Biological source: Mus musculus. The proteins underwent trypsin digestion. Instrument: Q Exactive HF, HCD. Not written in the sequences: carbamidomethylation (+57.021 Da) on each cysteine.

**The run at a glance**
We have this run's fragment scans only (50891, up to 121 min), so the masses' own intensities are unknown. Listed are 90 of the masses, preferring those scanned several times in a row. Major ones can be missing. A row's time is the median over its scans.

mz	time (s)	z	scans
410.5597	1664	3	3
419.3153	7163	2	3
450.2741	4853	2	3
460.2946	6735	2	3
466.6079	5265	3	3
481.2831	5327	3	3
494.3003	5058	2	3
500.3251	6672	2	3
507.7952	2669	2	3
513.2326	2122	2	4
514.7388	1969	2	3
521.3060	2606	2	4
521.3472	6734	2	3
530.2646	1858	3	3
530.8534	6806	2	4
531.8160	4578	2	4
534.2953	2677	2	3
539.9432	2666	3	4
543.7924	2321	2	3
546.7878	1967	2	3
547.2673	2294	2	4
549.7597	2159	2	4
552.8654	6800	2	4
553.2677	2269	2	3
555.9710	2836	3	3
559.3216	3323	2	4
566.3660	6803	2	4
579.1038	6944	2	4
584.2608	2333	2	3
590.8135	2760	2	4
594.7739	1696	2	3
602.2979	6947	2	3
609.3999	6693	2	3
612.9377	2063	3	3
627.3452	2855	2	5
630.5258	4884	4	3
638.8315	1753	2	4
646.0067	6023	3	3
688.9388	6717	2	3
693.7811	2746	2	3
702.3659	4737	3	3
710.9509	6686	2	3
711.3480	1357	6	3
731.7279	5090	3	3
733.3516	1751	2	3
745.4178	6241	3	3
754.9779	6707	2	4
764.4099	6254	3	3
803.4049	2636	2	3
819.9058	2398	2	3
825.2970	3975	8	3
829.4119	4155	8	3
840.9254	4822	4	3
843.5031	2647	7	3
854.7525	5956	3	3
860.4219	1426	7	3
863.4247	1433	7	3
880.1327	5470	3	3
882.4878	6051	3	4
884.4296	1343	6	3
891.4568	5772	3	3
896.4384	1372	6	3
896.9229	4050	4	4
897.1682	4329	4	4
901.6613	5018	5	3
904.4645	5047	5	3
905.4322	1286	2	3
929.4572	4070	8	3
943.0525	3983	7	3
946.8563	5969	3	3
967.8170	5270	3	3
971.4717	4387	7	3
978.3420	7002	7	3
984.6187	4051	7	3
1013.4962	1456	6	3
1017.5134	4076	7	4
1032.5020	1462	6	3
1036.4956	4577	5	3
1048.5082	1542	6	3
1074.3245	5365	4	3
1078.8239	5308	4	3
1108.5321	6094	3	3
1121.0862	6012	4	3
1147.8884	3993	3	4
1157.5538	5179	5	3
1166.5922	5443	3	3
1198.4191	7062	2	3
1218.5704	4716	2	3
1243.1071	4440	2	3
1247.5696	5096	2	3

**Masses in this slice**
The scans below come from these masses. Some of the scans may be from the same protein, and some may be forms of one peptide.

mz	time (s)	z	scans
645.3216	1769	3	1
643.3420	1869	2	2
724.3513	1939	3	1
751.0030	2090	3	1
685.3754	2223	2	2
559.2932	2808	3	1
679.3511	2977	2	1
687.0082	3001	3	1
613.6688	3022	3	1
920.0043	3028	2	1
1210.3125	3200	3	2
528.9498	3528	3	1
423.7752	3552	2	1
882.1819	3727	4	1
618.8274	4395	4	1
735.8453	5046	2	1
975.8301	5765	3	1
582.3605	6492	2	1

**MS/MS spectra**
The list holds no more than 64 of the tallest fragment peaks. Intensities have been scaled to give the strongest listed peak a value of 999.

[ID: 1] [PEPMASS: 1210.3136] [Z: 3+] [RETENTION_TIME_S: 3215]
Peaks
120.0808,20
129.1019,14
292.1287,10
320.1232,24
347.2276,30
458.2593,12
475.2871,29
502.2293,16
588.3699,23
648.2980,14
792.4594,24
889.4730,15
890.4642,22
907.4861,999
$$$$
Matches:
- VNPCIGGVILFHETLYQKADDGRPFPQVIKSK selected as M+2, about even, 55%
Source protein: Fructose-bisphosphate aldolase A (Aldoa, P05064), if the peptide is right
Labelled peaks:
* 120.0808 = imm F
* 129.1019 = y_1-H2O
* 292.1287 = YQ internal
* 907.4861 = b_16 2+

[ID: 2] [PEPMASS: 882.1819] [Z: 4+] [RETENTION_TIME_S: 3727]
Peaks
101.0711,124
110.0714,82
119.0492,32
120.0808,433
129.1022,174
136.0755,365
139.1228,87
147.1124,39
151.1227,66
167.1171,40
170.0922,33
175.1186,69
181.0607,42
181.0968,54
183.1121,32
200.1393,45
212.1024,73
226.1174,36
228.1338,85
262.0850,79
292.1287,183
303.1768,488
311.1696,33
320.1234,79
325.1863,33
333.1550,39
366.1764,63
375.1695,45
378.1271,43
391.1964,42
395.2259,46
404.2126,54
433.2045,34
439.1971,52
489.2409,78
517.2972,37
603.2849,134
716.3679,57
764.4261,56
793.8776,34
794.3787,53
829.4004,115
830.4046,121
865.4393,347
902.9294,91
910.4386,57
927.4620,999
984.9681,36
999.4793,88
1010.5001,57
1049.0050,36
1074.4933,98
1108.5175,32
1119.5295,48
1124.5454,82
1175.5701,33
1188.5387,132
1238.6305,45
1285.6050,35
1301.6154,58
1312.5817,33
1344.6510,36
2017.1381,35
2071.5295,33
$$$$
Matches: unknown

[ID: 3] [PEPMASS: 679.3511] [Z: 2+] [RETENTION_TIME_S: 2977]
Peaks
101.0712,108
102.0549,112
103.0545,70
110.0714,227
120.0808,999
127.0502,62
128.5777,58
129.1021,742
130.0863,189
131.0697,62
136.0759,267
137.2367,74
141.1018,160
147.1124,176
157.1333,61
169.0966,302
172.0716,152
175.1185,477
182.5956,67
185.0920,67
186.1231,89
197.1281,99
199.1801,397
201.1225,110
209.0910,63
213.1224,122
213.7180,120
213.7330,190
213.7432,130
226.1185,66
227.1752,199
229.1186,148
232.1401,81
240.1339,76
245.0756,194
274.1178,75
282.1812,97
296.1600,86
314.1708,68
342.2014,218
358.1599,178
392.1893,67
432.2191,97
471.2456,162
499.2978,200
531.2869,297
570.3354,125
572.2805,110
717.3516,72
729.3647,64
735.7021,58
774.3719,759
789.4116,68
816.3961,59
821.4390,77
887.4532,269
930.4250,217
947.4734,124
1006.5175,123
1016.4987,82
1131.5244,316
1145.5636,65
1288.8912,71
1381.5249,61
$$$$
Matches:
- ILDEIGANIEDR, almost certain, 99%
Source protein: Pyrroline-5-carboxylate reductase 1, mitochondrial (Pycr1, Q922W5)
Labelled peaks:
* 102.0549 = imm E
* 175.1185 = y_1
* 199.1801 = a_2
* 227.1752 = b_2
* 342.2014 = b_3
* 358.1599 = LDE internal
* 471.2456 = b_4
* 717.3516 = y_6
* 774.3719 = y_7
* 887.4532 = y_8
* 1016.4987 = y_9
* 1131.5244 = y_10

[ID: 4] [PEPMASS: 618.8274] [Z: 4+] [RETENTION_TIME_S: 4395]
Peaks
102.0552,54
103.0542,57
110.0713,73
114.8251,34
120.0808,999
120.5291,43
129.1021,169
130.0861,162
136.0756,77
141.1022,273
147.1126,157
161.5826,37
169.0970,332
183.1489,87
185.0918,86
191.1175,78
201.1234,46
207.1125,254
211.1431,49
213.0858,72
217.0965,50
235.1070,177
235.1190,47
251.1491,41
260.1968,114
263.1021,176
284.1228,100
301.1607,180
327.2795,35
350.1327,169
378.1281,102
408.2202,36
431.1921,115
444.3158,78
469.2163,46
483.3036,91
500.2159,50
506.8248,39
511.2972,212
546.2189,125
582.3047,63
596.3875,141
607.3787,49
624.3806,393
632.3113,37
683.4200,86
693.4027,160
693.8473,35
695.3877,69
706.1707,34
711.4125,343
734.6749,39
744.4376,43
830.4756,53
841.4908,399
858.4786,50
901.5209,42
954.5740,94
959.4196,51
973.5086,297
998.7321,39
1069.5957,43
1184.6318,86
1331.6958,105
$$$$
Matches:
- GSRPLLSFDPAFDDLPHYALLK, almost certain, 99%
Source protein: Ribosome biogenesis protein BRX1 homolog (Brix1, Q9DCA5)
Labelled peaks:
* 110.0713 = imm H
* 120.0808 = imm F
* 129.1021 = y_1-H2O
* 130.0861 = y_1-NH3
* 136.0756 = imm Y
* 141.1022 = PA-CO internal
* 147.1126 = y_1
* 169.0970 = PA internal
* 183.1489 = PL-CO internal
* 185.0918 = DP-CO internal
* 201.1234 = LS internal
* 207.1125 = SF-CO internal
* 211.1431 = PL internal
* 213.0858 = DP internal
* 217.0965 = SF-H2O internal
* 235.1070 = SF internal
* 235.1190 = PH internal
* 260.1968 = y_2
* 263.1021 = FD internal
* 284.1228 = DPA internal
* 301.1607 = b_3
* 350.1327 = SFD internal
* 378.1281 = FDD internal
* 431.1921 = FDPA internal
* 444.3158 = y_4
* 469.2163 = PHYA internal
* 483.3036 = a_5
* 511.2972 = b_5
* 546.2189 = PAFDD internal
* 582.3047 = PHYAL internal
* 596.3875 = a_6
* 607.3787 = y_5
* 624.3806 = b_6
* 683.4200 = a_7
* 693.4027 = b_7-H2O
* 695.3877 = PHYALL internal
* 711.4125 = b_7
* 744.4376 = y_6
* 841.4908 = y_7
* 858.4786 = b_8
* 954.5740 = y_8
* 973.5086 = b_9
* 1069.5957 = y_9
* 1184.6318 = y_10
* 1331.6958 = y_11

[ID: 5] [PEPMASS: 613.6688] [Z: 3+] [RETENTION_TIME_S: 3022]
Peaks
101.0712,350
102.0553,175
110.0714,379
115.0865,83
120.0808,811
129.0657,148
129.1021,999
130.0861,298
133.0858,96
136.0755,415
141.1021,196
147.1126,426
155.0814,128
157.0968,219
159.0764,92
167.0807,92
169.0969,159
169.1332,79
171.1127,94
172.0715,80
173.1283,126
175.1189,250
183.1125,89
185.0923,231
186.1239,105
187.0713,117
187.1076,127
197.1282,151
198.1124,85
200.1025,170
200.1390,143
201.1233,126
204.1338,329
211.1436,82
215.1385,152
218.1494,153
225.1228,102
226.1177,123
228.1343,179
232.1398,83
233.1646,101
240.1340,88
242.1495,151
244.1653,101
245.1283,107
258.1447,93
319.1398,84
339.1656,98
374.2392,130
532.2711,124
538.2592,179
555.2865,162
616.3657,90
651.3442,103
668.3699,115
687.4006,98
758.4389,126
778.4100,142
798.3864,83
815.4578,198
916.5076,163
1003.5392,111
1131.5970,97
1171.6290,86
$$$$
Matches:
- GAAQNIIPASTGAAK[Glutaryl]AVGK, highly likely, 90%
Source protein: Glyceraldehyde-3-phosphate dehydrogenase (Gapdh, P16858)
Labelled peaks:
* 101.0712 = a_2
* 129.0657 = b_2
* 129.1021 = y_1-H2O
* 130.0861 = y_1-NH3
* 147.1126 = y_1
* 186.1239 = y_2-H2O
* 187.1076 = y_2-NH3
* 200.1025 = b_3
* 204.1338 = y_2
* 228.1343 = AVG internal
* 374.2392 = y_4
* 538.2592 = b_6-NH3
* 555.2865 = b_6
* 616.3657 = y_5
* 651.3442 = b_7-NH3
* 668.3699 = b_7
* 687.4006 = y_6
* 758.4389 = y_7
* 815.4578 = y_8
* 916.5076 = y_9
* 1003.5392 = y_10
* 1171.6290 = y_12

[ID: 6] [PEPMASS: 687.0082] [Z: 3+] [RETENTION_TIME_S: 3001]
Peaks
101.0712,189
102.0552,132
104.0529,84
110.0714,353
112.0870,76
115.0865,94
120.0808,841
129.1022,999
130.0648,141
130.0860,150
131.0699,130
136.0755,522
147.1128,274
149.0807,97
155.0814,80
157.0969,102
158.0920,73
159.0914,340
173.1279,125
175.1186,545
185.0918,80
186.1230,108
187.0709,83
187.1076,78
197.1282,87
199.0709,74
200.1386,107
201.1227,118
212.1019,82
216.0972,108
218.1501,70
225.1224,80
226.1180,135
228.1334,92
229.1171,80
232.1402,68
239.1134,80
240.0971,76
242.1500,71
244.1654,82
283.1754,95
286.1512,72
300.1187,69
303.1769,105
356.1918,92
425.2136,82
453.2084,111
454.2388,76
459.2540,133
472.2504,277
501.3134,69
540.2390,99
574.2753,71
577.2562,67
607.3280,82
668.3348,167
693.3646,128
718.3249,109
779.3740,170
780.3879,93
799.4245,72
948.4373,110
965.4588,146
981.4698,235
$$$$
Matches:
- KQDLYMWLSNSPHGPSAK, highly likely, 90%
Source protein: Ribosome biogenesis protein BRX1 homolog (Brix1, Q9DCA5)
Labelled peaks:
* 101.0712 = imm Q
* 104.0529 = imm M
* 110.0714 = imm H
* 120.0808 = b_2-H2O 2+
* 129.1022 = y_1-H2O
* 130.0860 = y_1-NH3
* 136.0755 = imm Y
* 147.1128 = y_1
* 159.0914 = imm W
* 200.1386 = y_2-H2O
* 201.1227 = y_2-NH3
* 218.1501 = y_2
* 459.2540 = y_5
* 574.2753 = b_9-H2O 2+
* 693.3646 = y_7
* 779.3740 = b_6
* 780.3879 = y_8
* 948.4373 = b_7-NH3
* 965.4588 = b_7
* 981.4698 = y_10

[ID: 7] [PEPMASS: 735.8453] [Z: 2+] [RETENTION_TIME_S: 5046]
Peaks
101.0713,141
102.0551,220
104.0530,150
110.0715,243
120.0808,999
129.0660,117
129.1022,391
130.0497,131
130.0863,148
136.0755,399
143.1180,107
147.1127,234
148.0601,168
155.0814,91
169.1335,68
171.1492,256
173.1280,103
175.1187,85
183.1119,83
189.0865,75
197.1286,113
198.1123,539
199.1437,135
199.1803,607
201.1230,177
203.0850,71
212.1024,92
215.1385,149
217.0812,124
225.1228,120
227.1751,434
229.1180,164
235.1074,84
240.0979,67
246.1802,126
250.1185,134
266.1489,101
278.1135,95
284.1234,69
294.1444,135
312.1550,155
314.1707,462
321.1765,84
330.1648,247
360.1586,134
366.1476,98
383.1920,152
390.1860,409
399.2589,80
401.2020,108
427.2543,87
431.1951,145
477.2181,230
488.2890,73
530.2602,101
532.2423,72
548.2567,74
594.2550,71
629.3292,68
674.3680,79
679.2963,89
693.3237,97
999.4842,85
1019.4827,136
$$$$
Matches:
- VVDLMAYMASK[Glutaryl]E, highly likely, 90%
Source protein: Glyceraldehyde-3-phosphate dehydrogenase (Gapdh, P16858)
Labelled peaks:
* 102.0551 = imm E
* 104.0530 = imm M
* 130.0497 = y_1-H2O
* 136.0755 = imm Y
* 148.0601 = y_1
* 171.1492 = a_2
* 199.1437 = b_2
* 314.1707 = b_3
* 360.1586 = DLM internal
* 366.1476 = MAY internal
* 383.1920 = ASK[Glutaryl]-H2O internal
* 390.1860 = y_2
* 399.2589 = a_4
* 401.2020 = ASK[Glutaryl] internal
* 427.2543 = b_4
* 431.1951 = DLMA internal
* 477.2181 = y_3
* 532.2423 = MASK[Glutaryl] internal
* 548.2567 = y_4
* 629.3292 = b_6
* 679.2963 = y_5

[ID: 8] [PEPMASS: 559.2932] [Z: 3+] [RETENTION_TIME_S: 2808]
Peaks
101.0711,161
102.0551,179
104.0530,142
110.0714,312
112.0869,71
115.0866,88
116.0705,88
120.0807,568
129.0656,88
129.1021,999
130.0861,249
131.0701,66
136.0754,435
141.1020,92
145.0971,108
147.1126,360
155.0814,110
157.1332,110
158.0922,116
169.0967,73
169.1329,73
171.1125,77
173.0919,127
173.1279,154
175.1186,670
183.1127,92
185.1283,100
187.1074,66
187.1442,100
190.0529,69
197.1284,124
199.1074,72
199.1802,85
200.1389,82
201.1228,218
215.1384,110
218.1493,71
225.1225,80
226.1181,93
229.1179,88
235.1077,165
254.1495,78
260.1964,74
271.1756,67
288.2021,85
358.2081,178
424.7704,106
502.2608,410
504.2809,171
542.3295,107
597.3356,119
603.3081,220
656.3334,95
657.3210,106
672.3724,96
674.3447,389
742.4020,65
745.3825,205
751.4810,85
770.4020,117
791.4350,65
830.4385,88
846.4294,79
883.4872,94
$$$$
Matches:
- DFKLPASATAATPTER, almost certain, 99%
Source protein: Zinc finger protein 771 (Znf771, Q8BJ90)
Labelled peaks:
* 102.0551 = imm E
* 112.0869 = imm R-NH3
* 120.0807 = imm F
* 158.0922 = y_1-NH3
* 175.1186 = y_1
* 235.1077 = a_2
* 502.2608 = y_4
* 504.2809 = b_4
* 603.3081 = y_5
* 656.3334 = y_6-H2O
* 657.3210 = y_6-NH3
* 672.3724 = b_6
* 674.3447 = y_6
* 745.3825 = y_7
* 830.4385 = b_8
* 846.4294 = y_8

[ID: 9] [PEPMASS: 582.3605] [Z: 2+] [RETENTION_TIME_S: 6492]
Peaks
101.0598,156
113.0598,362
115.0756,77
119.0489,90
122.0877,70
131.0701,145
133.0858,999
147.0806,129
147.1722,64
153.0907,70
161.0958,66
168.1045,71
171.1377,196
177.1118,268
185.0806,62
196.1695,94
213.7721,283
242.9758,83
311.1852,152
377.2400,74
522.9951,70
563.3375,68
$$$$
Matches: no peptide assigned

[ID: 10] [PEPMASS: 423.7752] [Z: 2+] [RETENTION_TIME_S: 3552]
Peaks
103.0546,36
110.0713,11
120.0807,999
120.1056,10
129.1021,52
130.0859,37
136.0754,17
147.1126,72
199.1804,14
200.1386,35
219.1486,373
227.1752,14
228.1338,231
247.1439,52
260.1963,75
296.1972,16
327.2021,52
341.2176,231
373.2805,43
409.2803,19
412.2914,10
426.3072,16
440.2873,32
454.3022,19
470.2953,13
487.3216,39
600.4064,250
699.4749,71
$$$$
Matches:
- FVLNLIK, almost certain, 99%
Source protein: Ribosome biogenesis protein BRX1 homolog (Brix1, Q9DCA5)
Labelled peaks:
* 120.0807 = imm F
* 129.1021 = y_1-H2O
* 130.0859 = y_1-NH3
* 147.1126 = y_1
* 199.1804 = LI-CO internal
* 200.1386 = LN-CO internal
* 219.1486 = a_2
* 227.1752 = LI internal
* 228.1338 = LN internal
* 247.1439 = b_2
* 260.1963 = y_2
* 327.2021 = VLN internal
* 341.2176 = LNL internal
* 373.2805 = y_3
* 440.2873 = VLNL internal
* 454.3022 = LNLI internal
* 470.2953 = y_4-NH3
* 487.3216 = y_4
* 600.4064 = y_5
* 699.4749 = y_6

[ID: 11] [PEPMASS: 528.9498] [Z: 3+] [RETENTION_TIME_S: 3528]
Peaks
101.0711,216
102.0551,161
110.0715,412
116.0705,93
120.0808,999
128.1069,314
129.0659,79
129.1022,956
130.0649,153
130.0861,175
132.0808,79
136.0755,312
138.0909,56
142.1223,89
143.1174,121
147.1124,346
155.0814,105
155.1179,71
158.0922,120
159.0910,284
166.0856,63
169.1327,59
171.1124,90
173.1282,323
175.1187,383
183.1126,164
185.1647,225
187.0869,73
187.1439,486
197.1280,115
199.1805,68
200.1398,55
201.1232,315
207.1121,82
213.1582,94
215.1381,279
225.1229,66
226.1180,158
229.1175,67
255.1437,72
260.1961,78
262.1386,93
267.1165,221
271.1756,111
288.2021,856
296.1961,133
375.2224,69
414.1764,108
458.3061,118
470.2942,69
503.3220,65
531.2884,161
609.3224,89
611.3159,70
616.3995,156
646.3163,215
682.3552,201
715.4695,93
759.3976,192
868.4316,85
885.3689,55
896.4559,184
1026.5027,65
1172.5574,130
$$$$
Matches:
- VTLVFEHIDQDLR, almost certain, 99%
Source protein: Cyclin-dependent kinase 4 (Cdk4, P30285)
Labelled peaks:
* 101.0711 = imm Q
* 102.0551 = imm E
* 110.0715 = imm H
* 120.0808 = imm F
* 158.0922 = y_1-NH3
* 173.1282 = a_2
* 175.1187 = y_1
* 183.1126 = b_2-H2O
* 201.1232 = b_2
* 271.1756 = y_2-NH3
* 288.2021 = y_2
* 296.1961 = b_3-H2O
* 414.1764 = FEH internal
* 531.2884 = y_4
* 646.3163 = y_5
* 759.3976 = y_6
* 896.4559 = y_7
* 1172.5574 = y_9

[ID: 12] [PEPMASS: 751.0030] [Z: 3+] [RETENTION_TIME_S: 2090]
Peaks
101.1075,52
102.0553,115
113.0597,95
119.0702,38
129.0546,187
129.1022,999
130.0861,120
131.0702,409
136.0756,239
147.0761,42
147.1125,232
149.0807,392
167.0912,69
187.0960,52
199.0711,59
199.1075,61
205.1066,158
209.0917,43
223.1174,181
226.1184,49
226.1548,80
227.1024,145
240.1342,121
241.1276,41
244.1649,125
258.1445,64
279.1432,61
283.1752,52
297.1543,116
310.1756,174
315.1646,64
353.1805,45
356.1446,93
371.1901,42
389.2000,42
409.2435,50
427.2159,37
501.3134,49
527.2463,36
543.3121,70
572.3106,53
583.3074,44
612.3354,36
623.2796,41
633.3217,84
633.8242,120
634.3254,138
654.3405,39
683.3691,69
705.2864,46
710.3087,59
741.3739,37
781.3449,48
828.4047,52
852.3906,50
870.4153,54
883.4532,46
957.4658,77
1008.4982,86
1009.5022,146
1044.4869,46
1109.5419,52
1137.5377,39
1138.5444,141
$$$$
Matches:
- SSPKEEVASEPEEAAS[Phospho]PTTPK, more likely than not, 80%
- SSPKEEVASEPEEAASPTT[Phospho]PK, less likely, 5%
These differ only in where the modification sits.
Source protein: Nucleolar protein 56 (Nop56, Q9D6Z1)
Labelled peaks, taking the likeliest candidate:
* 101.1075 = imm K
* 102.0553 = imm E
* 129.1022 = y_1-H2O
* 130.0861 = y_1-NH3
* 147.0761 = a_2
* 147.1125 = y_1
* 226.1548 = y_2-H2O
* 244.1649 = y_2
* 543.3121 = y_5
* 612.3354 = y_6-H3PO4
* 683.3691 = y_7-H3PO4
* 710.3087 = y_6
* 781.3449 = y_7
* 828.4047 = b_8
* 852.3906 = y_8
* 883.4532 = y_9-H3PO4
* 1044.4869 = b_10
* 1109.5419 = y_11-H3PO4

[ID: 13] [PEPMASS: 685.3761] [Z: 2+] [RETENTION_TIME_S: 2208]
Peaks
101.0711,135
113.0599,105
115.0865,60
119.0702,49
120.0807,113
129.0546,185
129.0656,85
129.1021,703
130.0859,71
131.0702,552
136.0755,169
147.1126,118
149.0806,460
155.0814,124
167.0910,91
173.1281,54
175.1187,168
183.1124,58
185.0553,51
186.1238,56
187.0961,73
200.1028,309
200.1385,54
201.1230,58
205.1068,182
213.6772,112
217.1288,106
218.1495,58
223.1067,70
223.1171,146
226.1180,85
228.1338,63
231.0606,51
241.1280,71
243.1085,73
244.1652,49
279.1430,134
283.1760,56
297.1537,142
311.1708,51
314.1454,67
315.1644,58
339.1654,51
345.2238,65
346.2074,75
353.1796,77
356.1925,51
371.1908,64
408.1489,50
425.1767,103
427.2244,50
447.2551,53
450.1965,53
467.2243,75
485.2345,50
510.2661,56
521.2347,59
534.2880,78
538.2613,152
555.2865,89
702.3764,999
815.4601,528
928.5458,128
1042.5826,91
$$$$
Compared with scan 5, the neutral mass is about 469.25 Da lighter. The peaks in common include scan 5's b_2, b_3, b_6 and y_1. Shifted by that mass: scan 5's y_6 to 218.1495 (y_2 here), y_8 to 346.2074 (y_4 here), y_9 to 447.2551 (y_5 here), y_10 to 534.2880 (y_6 here), y_12 to 702.3764 (y_8 here).
Matches:
- GAAQNIIPASTGAAK, almost certain, 99%
Source protein: Glyceraldehyde-3-phosphate dehydrogenase (Gapdh, P16858)
Labelled peaks:
* 101.0711 = a_2
* 129.0656 = b_2
* 129.1021 = y_1-H2O
* 130.0859 = y_1-NH3
* 147.1126 = y_1
* 200.1028 = b_3
* 200.1385 = y_2-H2O
* 201.1230 = y_2-NH3
* 218.1495 = y_2
* 314.1454 = AQN internal
* 346.2074 = y_4
* 356.1925 = QNI internal
* 425.1767 = b_5-NH3
* 447.2551 = y_5
* 485.2345 = PASTGA internal
* 534.2880 = y_6
* 538.2613 = b_6-NH3
* 555.2865 = b_6
* 702.3764 = y_8
* 815.4601 = y_9
* 928.5458 = y_10
* 1042.5826 = y_11

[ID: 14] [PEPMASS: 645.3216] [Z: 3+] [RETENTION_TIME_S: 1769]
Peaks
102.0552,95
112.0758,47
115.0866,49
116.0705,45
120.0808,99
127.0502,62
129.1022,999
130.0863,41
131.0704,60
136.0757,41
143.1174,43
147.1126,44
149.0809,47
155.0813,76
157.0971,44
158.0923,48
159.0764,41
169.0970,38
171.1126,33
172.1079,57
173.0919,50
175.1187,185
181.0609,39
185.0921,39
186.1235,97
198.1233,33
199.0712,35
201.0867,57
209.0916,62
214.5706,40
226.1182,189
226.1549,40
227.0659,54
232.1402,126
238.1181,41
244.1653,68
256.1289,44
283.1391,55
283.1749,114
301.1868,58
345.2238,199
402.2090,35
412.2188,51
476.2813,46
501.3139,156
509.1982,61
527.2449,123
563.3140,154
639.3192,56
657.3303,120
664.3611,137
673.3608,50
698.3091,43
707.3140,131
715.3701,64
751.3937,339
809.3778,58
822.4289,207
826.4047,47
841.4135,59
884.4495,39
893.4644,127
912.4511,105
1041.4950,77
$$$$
Matches:
- GTSRPGTPSAEAASTSSTLR, almost certain, 99%
Source protein: General transcription factor IIF subunit 1 (Gtf2f1, Q3THK3)
Labelled peaks:
* 102.0552 = imm E
* 158.0923 = y_1-NH3
* 159.0764 = b_2
* 175.1187 = y_1
* 186.1235 = y_3-H2O 2+
* 238.1181 = PGT-H2O internal
* 256.1289 = PGT internal
* 402.2090 = b_4
* 476.2813 = y_4
* 527.2449 = PSAEAA internal
* 563.3140 = y_5
* 639.3192 = y_13 2+
* 657.3303 = b_7
* 664.3611 = y_6
* 751.3937 = y_7
* 822.4289 = y_8
* 841.4135 = b_9
* 893.4644 = y_9
* 912.4511 = b_10
* 1041.4950 = b_11

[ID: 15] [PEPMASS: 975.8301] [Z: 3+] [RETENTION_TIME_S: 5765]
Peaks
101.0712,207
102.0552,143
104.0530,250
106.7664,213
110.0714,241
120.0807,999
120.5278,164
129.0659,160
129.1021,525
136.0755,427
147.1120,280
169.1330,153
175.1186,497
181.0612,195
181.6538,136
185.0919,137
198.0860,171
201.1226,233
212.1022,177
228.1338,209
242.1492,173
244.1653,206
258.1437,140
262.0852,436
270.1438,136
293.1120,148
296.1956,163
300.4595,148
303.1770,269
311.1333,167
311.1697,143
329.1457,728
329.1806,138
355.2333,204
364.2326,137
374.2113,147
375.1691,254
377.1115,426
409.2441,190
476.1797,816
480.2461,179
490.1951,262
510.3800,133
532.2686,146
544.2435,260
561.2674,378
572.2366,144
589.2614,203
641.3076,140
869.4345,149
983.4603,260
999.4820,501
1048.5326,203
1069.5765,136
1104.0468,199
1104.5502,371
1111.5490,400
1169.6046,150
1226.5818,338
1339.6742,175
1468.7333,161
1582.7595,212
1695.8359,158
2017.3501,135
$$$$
Matches:
- VDNM[Oxidation]IIQSISLLDQLDKDINTFSMR, almost certain, 99%
Source protein: Nucleolar protein 56 (Nop56, Q9D6Z1)
Labelled peaks:
* 101.0712 = imm Q
* 104.0530 = imm M
* 120.0807 = imm F
* 175.1186 = y_1
* 311.1333 = b_3-H2O
* 311.1697 = IQS-H2O internal
* 329.1457 = b_3
* 329.1806 = IQS internal
* 355.2333 = IIQ internal
* 374.2113 = M[Oxidation]II internal
* 375.1691 = NM[Oxidation]I internal
* 377.1115 = DNM[Oxidation] internal
* 476.1797 = b_4
* 490.1951 = DNM[Oxidation]I internal
* 561.2674 = a_5
* 572.2366 = b_5-NH3
* 589.2614 = b_5
* 641.3076 = y_5
* 983.4603 = y_8
* 1048.5326 = y_18 2+
* 1104.0468 = y_19-NH3 2+
* 1104.5502 = y_19-NH3 2+ isotope
* 1111.5490 = y_9
* 1226.5818 = y_10
* 1339.6742 = y_11
* 1582.7595 = y_13
* 1695.8359 = y_14

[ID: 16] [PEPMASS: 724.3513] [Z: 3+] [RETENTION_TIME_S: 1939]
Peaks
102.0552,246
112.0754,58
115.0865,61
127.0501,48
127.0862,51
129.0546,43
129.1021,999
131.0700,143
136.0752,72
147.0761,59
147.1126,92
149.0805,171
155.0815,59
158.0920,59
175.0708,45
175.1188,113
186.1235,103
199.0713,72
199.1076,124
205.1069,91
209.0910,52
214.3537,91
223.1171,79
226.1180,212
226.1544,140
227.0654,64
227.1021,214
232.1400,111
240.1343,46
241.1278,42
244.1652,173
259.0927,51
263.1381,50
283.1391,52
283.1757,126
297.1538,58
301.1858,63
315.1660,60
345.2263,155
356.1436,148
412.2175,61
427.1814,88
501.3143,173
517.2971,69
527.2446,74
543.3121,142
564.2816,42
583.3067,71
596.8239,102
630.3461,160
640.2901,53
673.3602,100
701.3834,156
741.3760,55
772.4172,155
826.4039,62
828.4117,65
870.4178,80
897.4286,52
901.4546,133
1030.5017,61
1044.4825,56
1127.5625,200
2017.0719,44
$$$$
Matches:
- SSPKEEVASEPEEAASPTTPK, almost certain, 99%
Source protein: Nucleolar protein 56 (Nop56, Q9D6Z1)
Labelled peaks:
* 102.0552 = imm E
* 129.1021 = y_1-H2O
* 147.0761 = a_2
* 147.1126 = y_1
* 175.0708 = b_2
* 226.1544 = y_2-H2O
* 244.1652 = y_2
* 356.1436 = EPE internal
* 427.1814 = PEEA internal
* 543.3121 = y_5
* 564.2816 = y_11 2+
* 583.3067 = PKEEV internal
* 630.3461 = y_6
* 640.2901 = b_6-H2O
* 701.3834 = y_7
* 772.4172 = y_8
* 828.4117 = b_8
* 897.4286 = b_9-H2O
* 901.4546 = y_9
* 1030.5017 = y_10
* 1044.4825 = b_10
* 1127.5625 = y_11

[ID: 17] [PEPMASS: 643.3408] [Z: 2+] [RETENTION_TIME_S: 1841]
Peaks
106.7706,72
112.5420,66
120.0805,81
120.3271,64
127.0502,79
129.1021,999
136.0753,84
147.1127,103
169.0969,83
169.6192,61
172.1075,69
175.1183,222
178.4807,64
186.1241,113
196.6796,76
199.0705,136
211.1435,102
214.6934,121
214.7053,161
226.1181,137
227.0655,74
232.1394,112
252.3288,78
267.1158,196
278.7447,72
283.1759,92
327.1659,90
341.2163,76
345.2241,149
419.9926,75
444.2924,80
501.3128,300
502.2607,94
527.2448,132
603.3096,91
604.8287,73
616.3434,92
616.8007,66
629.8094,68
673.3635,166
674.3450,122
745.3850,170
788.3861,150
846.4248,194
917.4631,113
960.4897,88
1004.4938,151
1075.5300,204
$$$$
Relative to scan 8, the neutral mass is about 390.19 Da lighter. Recurring here: that scan's y_1, y_4, y_5, y_6, y_7 and y_8.
Matches:
- LPASATAATPTER, almost certain, 99%
Source protein: Zinc finger protein 771 (Znf771, Q8BJ90)
Labelled peaks:
* 175.1183 = y_1
* 211.1435 = b_2
* 327.1659 = PASA internal
* 502.2607 = y_4
* 603.3096 = y_5
* 674.3450 = y_6
* 745.3850 = y_7
* 846.4248 = y_8
* 917.4631 = y_9
* 1004.4938 = y_10
* 1075.5300 = y_11

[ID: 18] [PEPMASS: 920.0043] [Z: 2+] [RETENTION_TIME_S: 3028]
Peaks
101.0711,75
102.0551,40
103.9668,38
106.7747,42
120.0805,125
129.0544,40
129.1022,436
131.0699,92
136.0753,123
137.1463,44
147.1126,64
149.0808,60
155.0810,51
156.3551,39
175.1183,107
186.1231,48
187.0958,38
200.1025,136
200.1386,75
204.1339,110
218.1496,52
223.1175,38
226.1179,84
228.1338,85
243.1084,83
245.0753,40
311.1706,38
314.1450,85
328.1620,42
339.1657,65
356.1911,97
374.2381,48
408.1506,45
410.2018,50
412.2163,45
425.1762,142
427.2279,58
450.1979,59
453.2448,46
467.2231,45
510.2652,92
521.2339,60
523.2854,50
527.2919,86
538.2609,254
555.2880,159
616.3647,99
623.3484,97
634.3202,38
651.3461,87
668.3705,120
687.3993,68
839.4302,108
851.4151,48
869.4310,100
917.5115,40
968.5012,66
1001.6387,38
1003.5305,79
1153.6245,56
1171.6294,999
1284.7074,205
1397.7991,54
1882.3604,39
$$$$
Same neutral mass as scan 5, at another charge and at about the same time. Recurring here: that scan's b_7, y_1, y_2, y_4, y_5, y_6, y_10 and y_12.
Matches:
- GAAQNIIPASTGAAK[Glutaryl]AVGK, highly likely, 90%
Source protein: Glyceraldehyde-3-phosphate dehydrogenase (Gapdh, P16858)
Labelled peaks:
* 101.0711 = a_2
* 129.1022 = y_1-H2O
* 147.1126 = y_1
* 186.1231 = y_2-H2O
* 200.1025 = b_3
* 200.1386 = NI-CO internal
* 204.1339 = y_2
* 228.1338 = NI internal
* 243.1084 = QN internal
* 314.1450 = AQN internal
* 328.1620 = b_4
* 356.1911 = QNI internal
* 374.2381 = y_4
* 425.1762 = b_5-NH3
* 427.2279 = AQNI internal
* 527.2919 = a_6
* 538.2609 = b_6-NH3
* 555.2880 = b_6
* 616.3647 = y_5
* 651.3461 = b_7-NH3
* 668.3705 = b_7
* 687.3993 = y_6
* 1003.5305 = y_10
* 1153.6245 = y_12-H2O
* 1171.6294 = y_12
* 1284.7074 = y_13
* 1397.7991 = y_14

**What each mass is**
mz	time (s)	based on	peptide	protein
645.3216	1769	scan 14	GTSRPGTPSAEAASTSSTLR	Gtf2f1
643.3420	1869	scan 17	LPASATAATPTER	Znf771
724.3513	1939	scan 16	SSPKEEVASEPEEAASPTTPK	Nop56
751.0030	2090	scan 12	SSPKEEVASEPEEAAS[Phospho]PTTPK (site uncertain)	Nop56
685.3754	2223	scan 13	GAAQNIIPASTGAAK	Gapdh
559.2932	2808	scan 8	DFKLPASATAATPTER	Znf771
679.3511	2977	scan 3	ILDEIGANIEDR	Pycr1
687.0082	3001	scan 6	KQDLYMWLSNSPHGPSAK	Brix1
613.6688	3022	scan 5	GAAQNIIPASTGAAK[Glutaryl]AVGK	Gapdh
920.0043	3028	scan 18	GAAQNIIPASTGAAK[Glutaryl]AVGK	Gapdh
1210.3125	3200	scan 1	VNPCIGGVILFHETLYQKADDGRPFPQVIKSK selected as M+2 (uncertain)	Aldoa, if the peptide is right
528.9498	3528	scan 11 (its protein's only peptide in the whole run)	VTLVFEHIDQDLR	Cdk4 (rests on one peptide)
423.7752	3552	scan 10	FVLNLIK	Brix1
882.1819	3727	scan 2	unassigned	-
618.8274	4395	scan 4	GSRPLLSFDPAFDDLPHYALLK	Brix1
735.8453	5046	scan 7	VVDLMAYMASK[Glutaryl]E	Gapdh
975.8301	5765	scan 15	VDNM[Oxidation]IIQSISLLDQLDKDINTFSMR	Nop56
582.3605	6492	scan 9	unassigned	-

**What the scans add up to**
- Scans 4, 6 and 10: 3 peptides of Ribosome biogenesis protein BRX1 homolog (Brix1, Q9DCA5). These scans cover residues 123-140, 161-182 and 236-242 of its 353 residues.
- Scans 5, 7, 13 and 18: 3 peptides of Glyceraldehyde-3-phosphate dehydrogenase (Gapdh, P16858). These scans cover residues 199-217 and 322-333 of its 333 residues.
- Scans 8 and 17: 2 peptides of Zinc finger protein 771 (Znf771, Q8BJ90). These scans cover residues 295-310 of its 317 residues.
- Scans 12, 15 and 16: 2 peptides of Nucleolar protein 56 (Nop56, Q9D6Z1). These scans cover residues 164-188 and 528-548 of its 580 residues.